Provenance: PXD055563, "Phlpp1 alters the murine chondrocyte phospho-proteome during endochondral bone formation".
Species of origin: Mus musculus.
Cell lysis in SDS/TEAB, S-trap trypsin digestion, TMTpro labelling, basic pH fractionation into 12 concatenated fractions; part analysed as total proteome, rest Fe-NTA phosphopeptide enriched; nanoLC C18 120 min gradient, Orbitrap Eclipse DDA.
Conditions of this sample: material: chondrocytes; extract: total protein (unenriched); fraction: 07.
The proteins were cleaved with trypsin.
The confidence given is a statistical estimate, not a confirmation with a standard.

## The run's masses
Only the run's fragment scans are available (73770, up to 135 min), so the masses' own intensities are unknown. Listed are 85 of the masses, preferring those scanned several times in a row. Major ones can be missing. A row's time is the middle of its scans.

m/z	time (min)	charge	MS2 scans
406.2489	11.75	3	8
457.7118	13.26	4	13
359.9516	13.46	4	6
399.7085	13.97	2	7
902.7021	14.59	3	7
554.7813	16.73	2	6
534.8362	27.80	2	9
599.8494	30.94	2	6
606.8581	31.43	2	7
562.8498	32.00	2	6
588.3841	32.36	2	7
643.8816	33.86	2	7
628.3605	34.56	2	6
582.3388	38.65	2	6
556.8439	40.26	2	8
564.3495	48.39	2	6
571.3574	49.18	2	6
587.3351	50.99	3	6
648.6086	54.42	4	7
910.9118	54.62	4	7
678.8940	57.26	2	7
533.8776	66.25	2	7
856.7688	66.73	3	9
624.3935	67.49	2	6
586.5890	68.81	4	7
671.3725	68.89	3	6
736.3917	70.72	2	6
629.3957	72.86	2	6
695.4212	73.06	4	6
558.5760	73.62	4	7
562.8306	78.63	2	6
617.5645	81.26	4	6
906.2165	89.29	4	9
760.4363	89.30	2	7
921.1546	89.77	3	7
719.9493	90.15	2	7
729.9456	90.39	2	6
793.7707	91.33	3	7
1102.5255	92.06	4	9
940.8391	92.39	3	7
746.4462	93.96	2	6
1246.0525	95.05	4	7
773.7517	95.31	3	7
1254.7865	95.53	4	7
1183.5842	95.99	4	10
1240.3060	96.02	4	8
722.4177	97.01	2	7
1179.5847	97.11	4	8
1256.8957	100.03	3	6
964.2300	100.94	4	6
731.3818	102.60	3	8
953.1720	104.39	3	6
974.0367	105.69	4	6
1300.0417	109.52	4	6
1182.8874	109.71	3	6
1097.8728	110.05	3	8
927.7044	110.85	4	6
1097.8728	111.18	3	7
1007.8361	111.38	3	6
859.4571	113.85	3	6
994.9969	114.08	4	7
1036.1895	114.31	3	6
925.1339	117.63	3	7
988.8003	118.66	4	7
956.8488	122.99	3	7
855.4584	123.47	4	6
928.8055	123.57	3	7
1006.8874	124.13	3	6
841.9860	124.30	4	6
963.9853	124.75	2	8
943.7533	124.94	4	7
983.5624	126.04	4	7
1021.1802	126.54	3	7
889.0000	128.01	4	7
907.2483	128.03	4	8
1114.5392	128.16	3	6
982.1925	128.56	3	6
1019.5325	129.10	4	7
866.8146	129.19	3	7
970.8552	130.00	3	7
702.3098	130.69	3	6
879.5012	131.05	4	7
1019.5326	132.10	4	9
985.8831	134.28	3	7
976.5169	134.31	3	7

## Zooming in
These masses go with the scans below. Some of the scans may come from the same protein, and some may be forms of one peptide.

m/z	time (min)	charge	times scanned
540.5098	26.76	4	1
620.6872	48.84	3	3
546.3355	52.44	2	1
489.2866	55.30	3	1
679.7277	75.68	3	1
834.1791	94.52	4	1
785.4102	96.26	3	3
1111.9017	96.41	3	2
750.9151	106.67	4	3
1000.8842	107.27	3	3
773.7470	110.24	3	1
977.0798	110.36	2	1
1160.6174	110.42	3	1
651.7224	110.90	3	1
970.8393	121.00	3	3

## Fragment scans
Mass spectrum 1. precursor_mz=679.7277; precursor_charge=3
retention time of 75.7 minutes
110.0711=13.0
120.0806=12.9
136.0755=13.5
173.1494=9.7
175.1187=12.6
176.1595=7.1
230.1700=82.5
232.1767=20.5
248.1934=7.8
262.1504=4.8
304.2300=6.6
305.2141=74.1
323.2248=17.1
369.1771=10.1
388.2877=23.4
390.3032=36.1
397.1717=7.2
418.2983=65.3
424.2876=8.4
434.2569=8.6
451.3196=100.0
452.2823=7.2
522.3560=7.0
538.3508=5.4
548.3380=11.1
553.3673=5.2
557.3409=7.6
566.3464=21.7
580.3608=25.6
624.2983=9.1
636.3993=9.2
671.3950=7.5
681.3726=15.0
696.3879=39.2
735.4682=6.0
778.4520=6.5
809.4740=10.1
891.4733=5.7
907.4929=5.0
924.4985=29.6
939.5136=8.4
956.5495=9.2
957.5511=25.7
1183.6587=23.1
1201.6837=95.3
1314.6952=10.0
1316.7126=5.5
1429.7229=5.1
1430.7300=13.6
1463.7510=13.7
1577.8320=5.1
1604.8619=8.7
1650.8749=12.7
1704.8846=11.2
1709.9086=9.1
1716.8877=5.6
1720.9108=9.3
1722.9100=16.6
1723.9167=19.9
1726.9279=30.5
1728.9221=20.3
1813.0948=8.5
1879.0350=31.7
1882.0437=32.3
Ions assigned: 451.32: y1+, 566.35: y2+, 681.37: y3+, 557.34: y4++, 671.40: y6++, 418.30: b1+, 696.39: b3+, 809.47: b4+, 924.50: b5+, 548.34: y2-H2O+, 390.30: a1+, 553.37: a2+, 136.08: imm Y, 305.21: tag ion
Call: (tmtpro)-LYDLDK(tmtpro)DDK(tmtpro)
Chance of being right: 99%
From: Calcineurin B homologous protein 1 (Chp1, P61022)

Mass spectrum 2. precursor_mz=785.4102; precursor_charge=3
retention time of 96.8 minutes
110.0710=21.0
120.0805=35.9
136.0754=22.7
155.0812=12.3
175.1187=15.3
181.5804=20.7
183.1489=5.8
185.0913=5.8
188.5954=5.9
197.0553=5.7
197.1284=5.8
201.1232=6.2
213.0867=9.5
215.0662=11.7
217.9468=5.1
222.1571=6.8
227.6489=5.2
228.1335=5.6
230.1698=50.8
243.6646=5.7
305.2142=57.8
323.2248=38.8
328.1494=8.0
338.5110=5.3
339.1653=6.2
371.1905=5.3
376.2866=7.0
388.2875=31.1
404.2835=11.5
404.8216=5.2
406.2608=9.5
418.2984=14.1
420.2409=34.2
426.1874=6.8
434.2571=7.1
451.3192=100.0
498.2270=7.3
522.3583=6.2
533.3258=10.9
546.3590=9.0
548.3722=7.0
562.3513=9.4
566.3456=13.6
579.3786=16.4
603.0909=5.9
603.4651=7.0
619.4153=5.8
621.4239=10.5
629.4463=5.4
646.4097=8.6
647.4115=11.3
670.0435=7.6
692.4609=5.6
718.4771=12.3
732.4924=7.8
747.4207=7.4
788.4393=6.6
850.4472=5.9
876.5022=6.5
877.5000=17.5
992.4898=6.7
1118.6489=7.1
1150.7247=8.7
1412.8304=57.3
Ions assigned: no ion series assigned
Call: no peptide assigned

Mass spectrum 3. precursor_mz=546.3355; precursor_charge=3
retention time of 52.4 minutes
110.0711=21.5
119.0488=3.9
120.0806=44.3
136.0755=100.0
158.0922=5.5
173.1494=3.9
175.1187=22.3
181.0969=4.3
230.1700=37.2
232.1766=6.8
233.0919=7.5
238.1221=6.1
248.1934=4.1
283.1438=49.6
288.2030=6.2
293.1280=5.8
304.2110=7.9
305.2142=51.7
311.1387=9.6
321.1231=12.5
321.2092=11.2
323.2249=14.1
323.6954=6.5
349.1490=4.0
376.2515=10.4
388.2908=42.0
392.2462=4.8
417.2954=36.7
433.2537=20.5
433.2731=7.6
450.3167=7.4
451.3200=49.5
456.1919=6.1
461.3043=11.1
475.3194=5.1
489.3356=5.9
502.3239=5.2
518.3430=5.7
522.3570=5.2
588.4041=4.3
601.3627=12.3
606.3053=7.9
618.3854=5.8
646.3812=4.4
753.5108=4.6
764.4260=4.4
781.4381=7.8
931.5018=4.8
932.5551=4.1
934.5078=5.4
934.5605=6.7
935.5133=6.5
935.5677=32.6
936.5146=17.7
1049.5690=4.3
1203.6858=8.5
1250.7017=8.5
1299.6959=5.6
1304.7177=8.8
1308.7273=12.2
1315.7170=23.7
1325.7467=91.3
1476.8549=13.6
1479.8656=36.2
Ions assigned: no ion series assigned
Call: no confident match

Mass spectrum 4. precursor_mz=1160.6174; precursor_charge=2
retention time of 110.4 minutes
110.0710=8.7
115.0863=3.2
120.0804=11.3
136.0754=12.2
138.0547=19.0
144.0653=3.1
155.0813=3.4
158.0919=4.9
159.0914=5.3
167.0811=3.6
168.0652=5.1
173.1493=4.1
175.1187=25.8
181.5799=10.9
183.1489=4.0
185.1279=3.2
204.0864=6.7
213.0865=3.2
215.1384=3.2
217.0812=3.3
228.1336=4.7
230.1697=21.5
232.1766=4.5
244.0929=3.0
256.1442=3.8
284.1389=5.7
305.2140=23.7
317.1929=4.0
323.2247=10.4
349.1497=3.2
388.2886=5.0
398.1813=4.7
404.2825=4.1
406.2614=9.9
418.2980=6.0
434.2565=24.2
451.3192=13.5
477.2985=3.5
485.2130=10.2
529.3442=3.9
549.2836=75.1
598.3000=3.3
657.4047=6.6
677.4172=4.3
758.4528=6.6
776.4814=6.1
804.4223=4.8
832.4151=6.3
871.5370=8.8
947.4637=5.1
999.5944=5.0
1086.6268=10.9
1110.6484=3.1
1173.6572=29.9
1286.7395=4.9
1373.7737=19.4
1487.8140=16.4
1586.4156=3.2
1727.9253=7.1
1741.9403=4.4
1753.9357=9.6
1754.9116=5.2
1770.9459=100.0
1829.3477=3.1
Ions assigned: 175.12: y1+, 317.19: y3+, 529.34: y5+, 657.40: y7+, 758.45: y8+, 871.54: y9+, 999.59: y11+, 1086.63: y12+, 1173.66: y13+, 1286.74: y14+, 1373.77: y15+, 1487.81: y16+, 1770.95: y18+, 434.26: b1+, 549.28: b2+, 832.42: b4+, 158.09: y1-NH3+, 1753.94: y18-NH3+, 406.26: a1+, 804.42: a4+, 185.13: internal-AL, 213.09: internal-DP, 215.14: internal-LT, 228.13: internal-GAV, 256.14: internal-PW-CO, 284.14: internal-PW, 398.18: internal-PWN, 485.21: internal-PWNS, 598.30: internal-PWNSI, 159.09: imm W, 305.21: tag ion
Call: (tmtpro)-EDPWNSISSGALTGAVLAAR isolated at M+1
Chance of being right: 99%
From: Mitochondrial import inner membrane translocase subunit Tim17-B (Timm17b, Q9Z0V7)

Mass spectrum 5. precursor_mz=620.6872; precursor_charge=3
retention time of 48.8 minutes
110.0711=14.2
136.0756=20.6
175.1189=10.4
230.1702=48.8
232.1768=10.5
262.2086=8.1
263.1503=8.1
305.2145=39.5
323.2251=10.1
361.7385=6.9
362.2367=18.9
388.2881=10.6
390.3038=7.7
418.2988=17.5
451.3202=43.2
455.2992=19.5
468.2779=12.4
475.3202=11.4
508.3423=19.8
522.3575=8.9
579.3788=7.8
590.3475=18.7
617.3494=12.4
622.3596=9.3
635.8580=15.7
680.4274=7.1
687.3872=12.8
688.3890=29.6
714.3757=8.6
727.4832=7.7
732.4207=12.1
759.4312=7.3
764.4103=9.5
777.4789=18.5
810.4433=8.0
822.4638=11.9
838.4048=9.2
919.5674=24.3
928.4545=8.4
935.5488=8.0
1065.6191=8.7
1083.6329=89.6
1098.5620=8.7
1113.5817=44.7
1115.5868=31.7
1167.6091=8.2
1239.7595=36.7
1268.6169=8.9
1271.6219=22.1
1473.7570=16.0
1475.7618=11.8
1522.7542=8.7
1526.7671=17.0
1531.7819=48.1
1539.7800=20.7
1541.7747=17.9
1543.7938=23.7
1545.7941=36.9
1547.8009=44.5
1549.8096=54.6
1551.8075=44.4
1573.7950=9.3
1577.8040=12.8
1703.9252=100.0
Ions assigned: 451.32: y1+, 579.38: y2+, 680.43: y3+, 777.48: y4+, 635.86: y8++, 362.24: b1+, 475.32: b2+, 590.35: b3+, 764.41: b5+, 136.08: imm Y, 305.21: tag ion
Call: (tmtpro)-GIDSSYRPTQK(tmtpro)
Chance of being right: 90%
From: Integrator complex subunit 12 (Ints12, Q9D168)

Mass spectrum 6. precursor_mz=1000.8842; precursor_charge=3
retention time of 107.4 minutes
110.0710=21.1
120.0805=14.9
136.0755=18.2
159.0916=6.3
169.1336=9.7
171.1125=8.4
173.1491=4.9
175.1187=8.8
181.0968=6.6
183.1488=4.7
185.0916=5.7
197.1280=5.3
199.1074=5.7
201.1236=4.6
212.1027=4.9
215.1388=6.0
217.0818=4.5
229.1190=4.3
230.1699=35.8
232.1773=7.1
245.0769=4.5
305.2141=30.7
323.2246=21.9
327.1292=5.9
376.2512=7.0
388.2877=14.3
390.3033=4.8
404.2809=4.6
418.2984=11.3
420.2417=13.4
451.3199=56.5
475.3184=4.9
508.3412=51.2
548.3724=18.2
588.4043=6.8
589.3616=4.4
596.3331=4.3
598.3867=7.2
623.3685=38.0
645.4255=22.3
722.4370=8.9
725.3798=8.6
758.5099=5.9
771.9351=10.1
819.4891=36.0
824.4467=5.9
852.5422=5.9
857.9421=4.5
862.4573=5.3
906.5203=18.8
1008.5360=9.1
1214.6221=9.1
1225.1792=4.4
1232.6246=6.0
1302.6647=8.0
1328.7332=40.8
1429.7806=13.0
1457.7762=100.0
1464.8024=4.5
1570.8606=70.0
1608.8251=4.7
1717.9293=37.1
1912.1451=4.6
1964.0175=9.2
Ions assigned: 451.32: y1+, 508.34: y2+, 623.37: y3+, 722.44: y4+, 819.49: y5+, 906.52: y6+, 420.24: b1+, 852.54: b2+, 1328.73: b6+, 1457.78: b7+, 1570.86: b8+, 1717.93: b9+, 1964.02: b11-H2O+, 1429.78: a7+, 169.13: internal-PV-CO, 171.11: internal-PT-CO, 181.10: internal-PT-H2O, 185.09: internal-SP, 197.13: internal-PV, 199.11: internal-PT, 201.12: internal-LS, 215.14: internal-TL, 217.08: internal-DE-CO, 245.08: internal-DE, 120.08: imm F, 136.08: imm Y, 305.21: tag ion
Call: (tmtpro)-DK(tmtpro)PTYDEIFYTLSPVN(deam)GK(tmtpro)
Chance of being right: 99%
From: EH domain-containing protein 1 (Ehd1, Q9WVK4)

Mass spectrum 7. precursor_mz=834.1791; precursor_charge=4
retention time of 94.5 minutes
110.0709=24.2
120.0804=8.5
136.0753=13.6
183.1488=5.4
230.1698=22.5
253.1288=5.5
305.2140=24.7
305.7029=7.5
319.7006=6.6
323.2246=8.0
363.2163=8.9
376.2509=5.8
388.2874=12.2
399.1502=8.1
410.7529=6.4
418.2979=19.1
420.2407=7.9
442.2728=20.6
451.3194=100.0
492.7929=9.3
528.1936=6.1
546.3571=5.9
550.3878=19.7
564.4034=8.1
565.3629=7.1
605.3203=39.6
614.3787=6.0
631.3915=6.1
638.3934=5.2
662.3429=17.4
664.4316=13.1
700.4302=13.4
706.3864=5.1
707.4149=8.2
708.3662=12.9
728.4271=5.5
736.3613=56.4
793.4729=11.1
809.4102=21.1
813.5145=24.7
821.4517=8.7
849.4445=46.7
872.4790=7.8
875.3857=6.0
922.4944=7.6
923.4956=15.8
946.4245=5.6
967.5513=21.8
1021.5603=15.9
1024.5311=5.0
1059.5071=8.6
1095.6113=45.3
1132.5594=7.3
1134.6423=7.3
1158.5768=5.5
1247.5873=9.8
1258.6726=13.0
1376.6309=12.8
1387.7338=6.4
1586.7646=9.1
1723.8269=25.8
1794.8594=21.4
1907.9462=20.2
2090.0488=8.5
Ions assigned: 451.32: y1+, 550.39: y2+, 664.43: y3+, 793.47: y4+, 420.24: b1+, 605.32: b3+, 736.36: b4+, 849.44: b5+, 1132.56: b8+, 1247.59: b9+, 1376.63: b10+, 1586.76: b12+, 1723.83: b13+, 1794.86: b14+, 1907.95: b15+, 922.49: y5-H2O+, 1024.53: y6-NH3+, 2090.05: b17-H2O+, 708.37: a4+, 821.45: a5+, 399.15: internal-PGED, 528.19: internal-PGEDE, 631.39: internal-PLHALV, 110.07: imm H, 305.21: tag ion
Call: (tmtpro)-DGQMLPGEDEPLHALVTANTM(ox)ENVK(tmtpro)
Chance of being right: 99%
From: Splicing factor 1 (Sf1, Q64213)
Probable co-eluting peptide: (tmtpro)-HPVSLEQYLMEGSYNK(tmtpro)/3 at m/z 835.11, with 565.36: y2+, 638.39: b3+, 728.43: y3+, 872.48: y5+, 967.55: b6+, 1095.61: b7+, 1258.67: b8+

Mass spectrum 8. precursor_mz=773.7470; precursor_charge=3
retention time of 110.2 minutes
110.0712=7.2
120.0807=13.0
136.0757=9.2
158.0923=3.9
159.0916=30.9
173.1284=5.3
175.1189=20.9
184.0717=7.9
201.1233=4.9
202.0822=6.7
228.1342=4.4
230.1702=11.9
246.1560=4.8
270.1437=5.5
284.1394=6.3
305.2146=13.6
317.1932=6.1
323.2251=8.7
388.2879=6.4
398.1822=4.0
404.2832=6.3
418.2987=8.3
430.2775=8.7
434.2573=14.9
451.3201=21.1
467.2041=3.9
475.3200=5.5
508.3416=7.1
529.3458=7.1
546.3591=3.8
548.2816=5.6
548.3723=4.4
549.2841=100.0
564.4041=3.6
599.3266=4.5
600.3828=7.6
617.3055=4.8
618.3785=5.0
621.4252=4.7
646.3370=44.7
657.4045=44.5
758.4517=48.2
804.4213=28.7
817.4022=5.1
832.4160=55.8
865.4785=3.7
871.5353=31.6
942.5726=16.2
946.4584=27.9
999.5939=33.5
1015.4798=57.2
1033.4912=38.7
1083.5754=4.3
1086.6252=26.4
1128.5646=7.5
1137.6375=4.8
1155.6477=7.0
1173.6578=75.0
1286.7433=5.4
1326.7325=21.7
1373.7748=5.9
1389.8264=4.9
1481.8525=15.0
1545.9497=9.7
Ions assigned: 175.12: y1+, 246.16: y2+, 317.19: y3+, 430.28: y4+, 529.35: y5+, 600.38: y6+, 657.40: y7+, 758.45: y8+, 871.54: y9+, 942.57: y10+, 999.59: y11+, 1086.63: y12+, 1173.66: y13+, 1286.74: y14+, 1373.77: y15+, 434.26: b1+, 549.28: b2+, 646.34: b3+, 832.42: b4+, 946.46: b5+, 1033.49: b6+, 158.09: y1-NH3+, 1155.65: y13-H2O+, 1015.48: b6-H2O+, 1128.56: b7-H2O+, 804.42: a4+, 173.13: internal-SI-CO, 184.07: internal-NS-H2O, 201.12: internal-SI, 202.08: internal-NS, 228.13: internal-GAV, 284.14: internal-PW, 398.18: internal-PWN, 159.09: imm W, 305.21: tag ion
Call: (tmtpro)-EDPWNSISSGALTGAVLAAR
Chance of being right: 99%
From: Mitochondrial import inner membrane translocase subunit Tim17-B (Timm17b, Q9Z0V7)

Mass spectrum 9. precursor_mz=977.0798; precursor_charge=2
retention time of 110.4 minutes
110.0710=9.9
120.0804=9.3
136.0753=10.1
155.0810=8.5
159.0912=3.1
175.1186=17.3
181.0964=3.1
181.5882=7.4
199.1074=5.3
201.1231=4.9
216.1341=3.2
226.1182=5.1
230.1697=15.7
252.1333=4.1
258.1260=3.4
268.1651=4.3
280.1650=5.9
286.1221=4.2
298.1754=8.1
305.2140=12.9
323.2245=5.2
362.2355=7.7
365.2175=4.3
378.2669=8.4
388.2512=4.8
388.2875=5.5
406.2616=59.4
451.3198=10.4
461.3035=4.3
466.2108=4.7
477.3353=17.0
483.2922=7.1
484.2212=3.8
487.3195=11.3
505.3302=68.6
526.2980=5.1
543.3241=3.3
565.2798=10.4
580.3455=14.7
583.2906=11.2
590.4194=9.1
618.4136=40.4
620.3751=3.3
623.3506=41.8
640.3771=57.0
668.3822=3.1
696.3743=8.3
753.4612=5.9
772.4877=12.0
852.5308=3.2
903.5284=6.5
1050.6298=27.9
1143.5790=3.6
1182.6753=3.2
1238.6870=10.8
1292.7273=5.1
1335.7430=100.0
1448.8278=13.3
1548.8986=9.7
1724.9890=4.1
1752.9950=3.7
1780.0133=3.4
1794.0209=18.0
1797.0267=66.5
Ions assigned: 175.12: y1+, 543.32: y5+, 640.38: y6+, 753.46: y7+, 852.53: y8+, 1050.63: y10+, 1238.69: y12+, 1335.74: y13+, 668.38: y13++, 1448.83: y14+, 406.26: b1+, 505.33: b2+, 618.41: b3+, 772.49: b5+, 903.53: b6+, 526.30: y5-NH3+, 623.35: y6-NH3+, 487.32: b2-H2O+, 378.27: a1+, 477.34: a2+, 590.42: a3+, 155.08: internal-PG, 181.10: internal-PT-H2O, 199.11: internal-PT, 201.12: internal-TV, 252.13: internal-PPG, 268.17: internal-IPG, 280.17: internal-PTV-H2O, 286.12: internal-PGM, 298.18: internal-PTV, 365.22: internal-IPPG, 484.22: internal-PGMPT, 583.29: internal-PGMPTV, 305.21: tag ion
Call: (tmtpro)-TVIPGMPTVIPPGLTR
Chance of being right: 99%
From: Splicing factor 1 (Sf1, Q64213)

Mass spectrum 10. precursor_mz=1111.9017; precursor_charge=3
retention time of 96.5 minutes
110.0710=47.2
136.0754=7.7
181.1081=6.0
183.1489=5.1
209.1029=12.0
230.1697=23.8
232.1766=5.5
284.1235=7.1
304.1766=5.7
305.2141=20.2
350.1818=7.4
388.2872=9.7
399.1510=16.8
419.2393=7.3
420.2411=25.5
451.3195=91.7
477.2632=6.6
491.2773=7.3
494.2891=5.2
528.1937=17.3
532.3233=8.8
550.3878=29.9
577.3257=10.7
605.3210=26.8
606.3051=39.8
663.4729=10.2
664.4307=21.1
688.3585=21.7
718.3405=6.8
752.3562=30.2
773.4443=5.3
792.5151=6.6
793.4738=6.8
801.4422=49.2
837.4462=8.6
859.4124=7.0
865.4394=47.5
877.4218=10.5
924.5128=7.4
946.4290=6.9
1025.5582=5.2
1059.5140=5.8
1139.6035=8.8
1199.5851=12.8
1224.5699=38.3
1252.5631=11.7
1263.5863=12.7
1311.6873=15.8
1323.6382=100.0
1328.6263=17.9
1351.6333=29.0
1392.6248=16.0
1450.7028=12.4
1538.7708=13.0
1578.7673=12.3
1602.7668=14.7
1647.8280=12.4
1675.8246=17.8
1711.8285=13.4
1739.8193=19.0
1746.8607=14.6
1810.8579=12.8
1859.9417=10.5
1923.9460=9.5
Same neutral mass as scan 7, in a different charge state, but 2 min later. A modification may sit on another residue here, which would move the fragments between the two sites. Shared peaks include scan 7's b1+, b3+, y1+, y2+, y3+ and y4+.
Ions assigned: 451.32: y1+, 550.39: y2+, 664.43: y3+, 793.47: y4+, 924.51: y5+, 1025.56: y6+, 1139.60: y7+, 1311.69: y9+, 420.24: b1+, 477.26: b2+, 605.32: b3+, 752.36: b4+, 865.44: b5+, 1263.59: b9+, 1392.62: b10+, 1602.77: b12+, 1739.82: b13+, 1810.86: b14+, 1923.95: b15+, 688.36: b4-CH4SO+, 801.44: b5-CH4SO+, 1199.59: b9-CH4SO+, 1328.63: b10-CH4SO+, 1538.77: b12-CH4SO+, 1675.82: b13-CH4SO+, 1746.86: b14-CH4SO+, 1859.94: b15-CH4SO+, 577.33: a3+, 837.45: a5+, 1711.83: a13+, 181.11: internal-HA-CO, 209.10: internal-HA, 284.12: internal-PGE, 399.15: internal-PGED, 419.24: internal-PLHA, 528.19: internal-PGEDE, 532.32: internal-PLHAL, 110.07: imm H, 305.21: tag ion
Call: (tmtpro)-DGQM(ox)LPGEDEPLHALVTANTMENVK(tmtpro)
Chance of being right: 99%
From: Splicing factor 1 (Sf1, Q64213)

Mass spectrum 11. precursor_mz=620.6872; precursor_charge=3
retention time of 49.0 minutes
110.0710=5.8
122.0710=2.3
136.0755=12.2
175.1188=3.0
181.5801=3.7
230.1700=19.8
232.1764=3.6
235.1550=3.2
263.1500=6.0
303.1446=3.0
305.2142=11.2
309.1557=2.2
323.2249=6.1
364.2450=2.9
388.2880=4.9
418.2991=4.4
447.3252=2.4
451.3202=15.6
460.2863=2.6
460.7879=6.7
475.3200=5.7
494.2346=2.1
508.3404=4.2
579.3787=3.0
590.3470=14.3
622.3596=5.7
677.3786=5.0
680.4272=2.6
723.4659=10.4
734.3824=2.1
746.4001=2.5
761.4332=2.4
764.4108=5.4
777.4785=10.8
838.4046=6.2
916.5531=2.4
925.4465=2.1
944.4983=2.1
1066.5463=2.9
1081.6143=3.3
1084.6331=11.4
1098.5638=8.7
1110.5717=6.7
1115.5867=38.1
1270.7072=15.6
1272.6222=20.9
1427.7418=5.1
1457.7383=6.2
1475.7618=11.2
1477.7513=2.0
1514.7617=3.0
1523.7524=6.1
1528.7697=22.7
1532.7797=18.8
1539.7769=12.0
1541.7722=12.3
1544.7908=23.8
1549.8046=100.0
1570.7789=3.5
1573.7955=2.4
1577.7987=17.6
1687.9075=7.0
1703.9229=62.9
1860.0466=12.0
Same precursor as scan 5 and at about the same time. Recurring here: that scan's b2+, b3+, b5+, y1+, y2+, y3+ and y4+.
Ions assigned: 451.32: y1+, 579.38: y2+, 680.43: y3+, 777.48: y4+, 1270.71: y8+, 475.32: b2+, 590.35: b3+, 677.38: b4+, 764.41: b5+, 916.55: y5-NH3+, 746.40: b5-H2O+, 1066.55: b7-NH3+, 447.33: a2+, 1860.05: parent+, 136.08: imm Y, 305.21: tag ion
Call: (tmtpro)-GIDSSYRPTQK(tmtpro)
Chance of being right: 98%
From: Integrator complex subunit 12 (Ints12, Q9D168)

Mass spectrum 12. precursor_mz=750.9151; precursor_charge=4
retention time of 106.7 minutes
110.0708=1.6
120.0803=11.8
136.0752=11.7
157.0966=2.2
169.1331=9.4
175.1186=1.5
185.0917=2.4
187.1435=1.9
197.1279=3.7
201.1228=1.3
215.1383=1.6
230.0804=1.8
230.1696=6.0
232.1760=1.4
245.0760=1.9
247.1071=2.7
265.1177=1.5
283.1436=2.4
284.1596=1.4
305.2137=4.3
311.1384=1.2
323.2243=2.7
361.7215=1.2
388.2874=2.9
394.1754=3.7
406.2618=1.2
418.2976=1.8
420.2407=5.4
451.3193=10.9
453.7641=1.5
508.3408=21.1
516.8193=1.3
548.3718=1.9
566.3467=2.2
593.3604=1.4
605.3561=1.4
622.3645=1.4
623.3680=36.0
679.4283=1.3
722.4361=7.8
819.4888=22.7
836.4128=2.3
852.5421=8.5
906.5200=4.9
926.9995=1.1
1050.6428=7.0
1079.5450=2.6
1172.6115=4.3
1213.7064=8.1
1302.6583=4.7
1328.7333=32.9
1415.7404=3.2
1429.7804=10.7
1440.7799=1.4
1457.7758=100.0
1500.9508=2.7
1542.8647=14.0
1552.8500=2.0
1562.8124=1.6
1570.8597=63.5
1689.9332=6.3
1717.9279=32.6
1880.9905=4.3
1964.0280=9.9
The same neutral mass as scan 6, in a different charge state. The peaks in common include that scan's b8+, b9+, y1+, y2+, y3+, y4+, y5+ and y6+.
Ions assigned: 451.32: y1+, 508.34: y2+, 623.37: y3+, 722.44: y4+, 361.72: y4++, 819.49: y5+, 906.52: y6+, 453.76: y6++, 420.24: b1+, 852.54: b2+, 1050.64: b4+, 1213.71: b5+, 1328.73: b6+, 1457.78: b7+, 1570.86: b8+, 1717.93: b9+, 1880.99: b10+, 605.36: y3-H2O+, 516.82: b4-H2O++, 1552.85: b8-H2O+, 1964.03: b11-H2O+, 1429.78: a7+, 1542.86: a8+, 1689.93: a9+, 157.10: internal-SP-CO, 169.13: internal-PV-CO, 185.09: internal-SP, 187.14: internal-TL-CO, 197.13: internal-PV, 201.12: internal-LS, 215.14: internal-TL, 245.08: internal-DE, 247.11: internal-TY-H2O, 265.12: internal-TY, 283.14: internal-FY-CO, 284.16: internal-SPV, 311.14: internal-FY, 120.08: imm F, 136.08: imm Y, 305.21: tag ion
Call: (tmtpro)-DK(tmtpro)PTYDEIFYTLSPVN(deam)GK(tmtpro)
Chance of being right: 99%
From: EH domain-containing protein 1 (Ehd1, Q9WVK4)

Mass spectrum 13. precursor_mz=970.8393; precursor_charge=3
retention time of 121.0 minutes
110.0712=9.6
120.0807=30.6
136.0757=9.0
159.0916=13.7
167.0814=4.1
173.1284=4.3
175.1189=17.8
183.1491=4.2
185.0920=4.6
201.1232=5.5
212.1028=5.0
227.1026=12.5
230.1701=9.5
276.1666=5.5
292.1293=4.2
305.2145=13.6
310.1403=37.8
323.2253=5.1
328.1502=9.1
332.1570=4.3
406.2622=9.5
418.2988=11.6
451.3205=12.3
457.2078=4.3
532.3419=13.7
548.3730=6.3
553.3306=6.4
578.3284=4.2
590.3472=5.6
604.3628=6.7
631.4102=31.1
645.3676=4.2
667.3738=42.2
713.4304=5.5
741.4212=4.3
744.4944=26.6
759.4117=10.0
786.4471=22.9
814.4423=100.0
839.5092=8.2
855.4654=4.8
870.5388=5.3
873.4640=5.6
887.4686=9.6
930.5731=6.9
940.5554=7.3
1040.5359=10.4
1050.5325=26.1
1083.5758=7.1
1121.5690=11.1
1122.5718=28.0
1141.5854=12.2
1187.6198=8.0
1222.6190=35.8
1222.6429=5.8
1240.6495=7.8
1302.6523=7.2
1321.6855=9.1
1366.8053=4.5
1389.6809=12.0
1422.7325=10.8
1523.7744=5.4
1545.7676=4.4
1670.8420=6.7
Ions assigned: 175.12: y1+, 276.17: y2+, 645.37: y5+, 759.41: y6+, 887.47: y7+, 1050.53: y8+, 1121.57: y9+, 1222.62: y10+, 1321.69: y11+, 1422.73: y12+, 1523.77: y13+, 1670.84: y14+, 1122.57: y19++, 406.26: b1+, 553.33: b2+, 667.37: b3+, 814.44: b4+, 1040.54: b6+, 1141.59: b7+, 1240.65: b8+, 1222.64: b8-H2O+, 786.45: a4+, 173.13: internal-TV-CO, 201.12: internal-TV, 227.10: internal-PE, 292.13: internal-YQ, 310.14: internal-PET-H2O, 328.15: internal-PET, 120.08: imm F, 136.08: imm Y, 305.21: tag ion
Call: (tmtpro)-TFNFPETVFTTVTAYQNQQITR
Chance of being right: 99%
From: T-box transcription factor TBX15 (Tbx15, O70306)

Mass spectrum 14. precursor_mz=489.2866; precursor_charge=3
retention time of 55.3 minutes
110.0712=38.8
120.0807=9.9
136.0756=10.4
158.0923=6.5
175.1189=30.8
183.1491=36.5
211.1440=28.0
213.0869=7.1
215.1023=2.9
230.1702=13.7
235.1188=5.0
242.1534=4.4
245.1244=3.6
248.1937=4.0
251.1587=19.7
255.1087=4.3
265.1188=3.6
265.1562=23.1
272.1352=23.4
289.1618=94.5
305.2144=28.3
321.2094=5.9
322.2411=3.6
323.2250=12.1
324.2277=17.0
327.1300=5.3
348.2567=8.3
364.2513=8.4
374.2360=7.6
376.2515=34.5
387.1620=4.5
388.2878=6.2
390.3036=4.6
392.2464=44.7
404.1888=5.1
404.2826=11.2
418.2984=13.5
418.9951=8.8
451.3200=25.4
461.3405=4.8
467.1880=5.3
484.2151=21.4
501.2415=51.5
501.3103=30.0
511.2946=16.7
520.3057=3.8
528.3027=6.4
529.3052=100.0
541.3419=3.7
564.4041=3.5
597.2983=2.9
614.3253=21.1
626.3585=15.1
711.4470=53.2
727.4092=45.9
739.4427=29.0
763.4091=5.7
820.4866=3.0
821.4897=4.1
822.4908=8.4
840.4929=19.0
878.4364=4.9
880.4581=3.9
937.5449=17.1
Ions assigned: 175.12: y1+, 289.16: y2+, 404.19: y3+, 501.24: y4+, 614.33: y5+, 727.41: y6+, 840.49: y7+, 937.54: y8+, 392.25: b1+, 529.31: b2+, 265.16: b2++, 626.36: b3+, 739.44: b4+, 158.09: y1-NH3+, 272.14: y2-NH3+, 387.16: y3-NH3+, 484.22: y4-NH3+, 597.30: y5-NH3+, 822.49: y7-H2O+, 511.29: b2-H2O+, 364.25: a1+, 501.31: a2+, 711.45: a4+, 183.15: internal-PL-CO, 211.14: internal-PL, 213.09: internal-PD, 235.12: internal-HP, 324.23: internal-PLL, 327.13: internal-PDN, 110.07: imm H, 305.21: tag ion
Call: (tmtpro)-SHPLLIPDNR
Chance of being right: 99%
From: EH domain-containing protein 1 (Ehd1, Q9WVK4) (or a close relative)

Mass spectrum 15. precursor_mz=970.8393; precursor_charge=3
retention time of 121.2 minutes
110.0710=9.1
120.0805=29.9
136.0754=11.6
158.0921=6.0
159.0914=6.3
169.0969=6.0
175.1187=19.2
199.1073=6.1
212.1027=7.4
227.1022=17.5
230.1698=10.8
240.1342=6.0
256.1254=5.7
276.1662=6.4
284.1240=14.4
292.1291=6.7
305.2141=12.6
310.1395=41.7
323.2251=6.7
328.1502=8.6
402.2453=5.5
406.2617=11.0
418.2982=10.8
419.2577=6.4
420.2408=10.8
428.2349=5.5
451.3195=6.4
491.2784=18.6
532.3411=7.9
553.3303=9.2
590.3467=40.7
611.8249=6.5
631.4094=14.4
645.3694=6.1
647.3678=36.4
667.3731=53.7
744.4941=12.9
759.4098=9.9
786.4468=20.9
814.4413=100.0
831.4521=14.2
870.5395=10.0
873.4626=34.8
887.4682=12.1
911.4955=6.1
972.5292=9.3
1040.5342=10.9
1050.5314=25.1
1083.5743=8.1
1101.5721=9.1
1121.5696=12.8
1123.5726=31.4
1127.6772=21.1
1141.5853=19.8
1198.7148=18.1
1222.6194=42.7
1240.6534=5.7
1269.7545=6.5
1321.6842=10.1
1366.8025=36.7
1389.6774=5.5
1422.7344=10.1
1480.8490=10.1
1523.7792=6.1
The same precursor as scan 13 and at about the same time. The peaks in common include that scan's y6+, y7+, y8+, y9+, y10+, y11+, y12+ and y13+.
Ions assigned: 175.12: y1+, 276.17: y2+, 645.37: y5+, 759.41: y6+, 887.47: y7+, 1050.53: y8+, 1121.57: y9+, 1222.62: y10+, 1321.68: y11+, 1422.73: y12+, 1523.78: y13+, 406.26: b1+, 553.33: b2+, 667.37: b3+, 814.44: b4+, 911.50: b5+, 1040.53: b6+, 1141.59: b7+, 1240.65: b8+, 158.09: y1-NH3+, 1123.57: b7-H2O+, 786.45: a4+, 199.11: internal-PE-CO, 227.10: internal-PE, 292.13: internal-YQ, 310.14: internal-PET-H2O, 328.15: internal-PET, 120.08: imm F, 136.08: imm Y, 305.21: tag ion
Call: (tmtpro)-TFNFPETVFTTVTAYQNQQITR
Chance of being right: 99%
From: T-box transcription factor TBX15 (Tbx15, O70306)

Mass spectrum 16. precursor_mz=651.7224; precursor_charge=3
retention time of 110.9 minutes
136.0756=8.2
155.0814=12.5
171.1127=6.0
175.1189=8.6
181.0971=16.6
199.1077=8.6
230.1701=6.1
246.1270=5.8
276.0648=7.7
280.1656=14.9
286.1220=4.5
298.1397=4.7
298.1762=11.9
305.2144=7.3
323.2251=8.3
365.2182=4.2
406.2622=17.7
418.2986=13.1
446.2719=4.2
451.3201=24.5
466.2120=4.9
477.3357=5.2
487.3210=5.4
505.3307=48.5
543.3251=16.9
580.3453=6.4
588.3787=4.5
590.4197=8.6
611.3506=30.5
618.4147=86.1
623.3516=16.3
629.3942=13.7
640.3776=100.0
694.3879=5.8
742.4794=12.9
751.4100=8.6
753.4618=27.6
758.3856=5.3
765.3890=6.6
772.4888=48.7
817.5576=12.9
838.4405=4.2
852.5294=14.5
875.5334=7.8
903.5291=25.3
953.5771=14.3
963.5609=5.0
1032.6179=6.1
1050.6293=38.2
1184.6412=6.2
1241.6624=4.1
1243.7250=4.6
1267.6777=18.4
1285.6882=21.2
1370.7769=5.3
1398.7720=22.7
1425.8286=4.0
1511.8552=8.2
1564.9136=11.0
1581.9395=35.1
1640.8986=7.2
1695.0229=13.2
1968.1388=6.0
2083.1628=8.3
Same neutral mass as scan 9, in a different charge state. Recurring here: scan 9's b5+, b6+, y1+, y5+, y6+, y7+, y8+ and y10+.
Ions assigned: 175.12: y1+, 446.27: y4+, 543.33: y5+, 640.38: y6+, 753.46: y7+, 852.53: y8+, 953.58: y9+, 1050.63: y10+, 406.26: b1+, 505.33: b2+, 618.41: b3+, 772.49: b5+, 903.53: b6+, 1564.91: b13+, 623.35: y6-NH3+, 1032.62: y10-H2O+, 487.32: b2-H2O+, 477.34: a2+, 590.42: a3+, 875.53: a6+, 155.08: internal-PG, 171.11: internal-GL, 181.10: internal-PT-H2O, 199.11: internal-PT, 280.17: internal-PTV-H2O, 286.12: internal-PGM, 298.18: internal-PTV, 365.22: internal-IPPG, 305.21: tag ion
Call: (tmtpro)-TVIPGMPTVIPPGLTR
Chance of being right: 99%
From: Splicing factor 1 (Sf1, Q64213)

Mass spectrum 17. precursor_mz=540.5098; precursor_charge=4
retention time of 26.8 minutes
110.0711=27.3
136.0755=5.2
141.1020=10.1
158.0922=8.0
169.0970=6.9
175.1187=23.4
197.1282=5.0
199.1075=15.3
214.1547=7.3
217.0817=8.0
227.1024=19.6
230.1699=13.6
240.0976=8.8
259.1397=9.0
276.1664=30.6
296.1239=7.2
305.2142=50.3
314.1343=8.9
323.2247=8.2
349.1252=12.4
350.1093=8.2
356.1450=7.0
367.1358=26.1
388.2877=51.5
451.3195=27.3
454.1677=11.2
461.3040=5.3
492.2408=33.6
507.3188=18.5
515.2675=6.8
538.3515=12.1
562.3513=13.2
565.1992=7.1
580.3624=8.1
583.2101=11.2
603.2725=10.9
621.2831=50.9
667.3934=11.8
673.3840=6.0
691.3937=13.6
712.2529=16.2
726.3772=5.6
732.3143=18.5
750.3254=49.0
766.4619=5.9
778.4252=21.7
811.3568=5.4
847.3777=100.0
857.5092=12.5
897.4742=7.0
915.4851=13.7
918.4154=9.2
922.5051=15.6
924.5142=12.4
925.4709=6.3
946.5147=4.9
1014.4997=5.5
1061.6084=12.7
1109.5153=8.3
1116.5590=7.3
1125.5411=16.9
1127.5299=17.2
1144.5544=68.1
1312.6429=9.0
Ions assigned: 175.12: y1+, 276.17: y2+, 492.24: y4+, 621.28: y5+, 750.33: y6+, 847.38: y7+, 918.42: y8+, 367.14: b3+, 454.17: b4+, 583.21: b5+, 712.25: b6+, 1144.55: b7+, 1312.64: b9+, 158.09: y1-NH3+, 259.14: y2-NH3+, 603.27: y5-H2O+, 732.31: y6-H2O+, 349.13: b3-H2O+, 350.11: b3-NH3+, 565.20: b5-H2O+, 1127.53: b7-NH3+, 1116.56: a7+, 141.10: internal-PA-CO, 169.10: internal-PA, 199.11: internal-PE-CO, 217.08: internal-SE, 227.10: internal-PE, 356.15: internal-PEE, 562.35: internal-EK(tmtpro), 673.38: internal-EEK(tmtpro)-H2O, 691.39: internal-EEK(tmtpro), 778.43: internal-SEEK(tmtpro), 110.07: imm H, 305.21: tag ion
Call: DNHSEEK(tmtpro)PAPEESETR
Chance of being right: 99%
From: Sushi domain containing 5 (Susd5, G3UW60)

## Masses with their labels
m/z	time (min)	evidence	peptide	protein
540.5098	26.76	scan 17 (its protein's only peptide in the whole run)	DNHSEEK(tmtpro)PAPEESETR	Susd5 (rests on one peptide)
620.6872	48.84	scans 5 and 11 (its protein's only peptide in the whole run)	(tmtpro)-GIDSSYRPTQK(tmtpro)	Ints12 (rests on one peptide)
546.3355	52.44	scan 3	unlabelled	-
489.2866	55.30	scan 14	(tmtpro)-SHPLLIPDNR	Ehd1 (or a close relative)
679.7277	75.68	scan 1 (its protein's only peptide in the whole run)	(tmtpro)-LYDLDK(tmtpro)DDK(tmtpro)	Chp1 (rests on one peptide)
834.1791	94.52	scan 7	(tmtpro)-DGQMLPGEDEPLHALVTANTM(ox)ENVK(tmtpro)	Sf1
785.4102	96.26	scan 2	unlabelled	-
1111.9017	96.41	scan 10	(tmtpro)-DGQM(ox)LPGEDEPLHALVTANTMENVK(tmtpro)	Sf1
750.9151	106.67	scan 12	(tmtpro)-DK(tmtpro)PTYDEIFYTLSPVN(deam)GK(tmtpro)	Ehd1
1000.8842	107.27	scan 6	(tmtpro)-DK(tmtpro)PTYDEIFYTLSPVN(deam)GK(tmtpro)	Ehd1
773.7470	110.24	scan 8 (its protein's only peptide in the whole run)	(tmtpro)-EDPWNSISSGALTGAVLAAR	Timm17b (rests on one peptide)
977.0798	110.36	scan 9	(tmtpro)-TVIPGMPTVIPPGLTR	Sf1
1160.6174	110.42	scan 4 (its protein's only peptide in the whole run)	(tmtpro)-EDPWNSISSGALTGAVLAAR isolated at M+1	Timm17b (rests on one peptide)
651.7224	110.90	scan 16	(tmtpro)-TVIPGMPTVIPPGLTR	Sf1
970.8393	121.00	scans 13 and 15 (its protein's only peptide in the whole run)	(tmtpro)-TFNFPETVFTTVTAYQNQQITR	Tbx15 (rests on one peptide)

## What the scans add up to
- Scans 6, 12 and 14: 2 peptides of EH domain-containing protein 1 (Ehd1, Q9WVK4). These scans cover residues 259-268 and 444-461 of its 534 residues. 1 of the peptides could also come from a close relative.
- Scans 7, 9, 10 and 16: 2 peptides of Splicing factor 1 (Sf1, Q64213). These scans cover residues 31-46 and 192-216 of its 653 residues.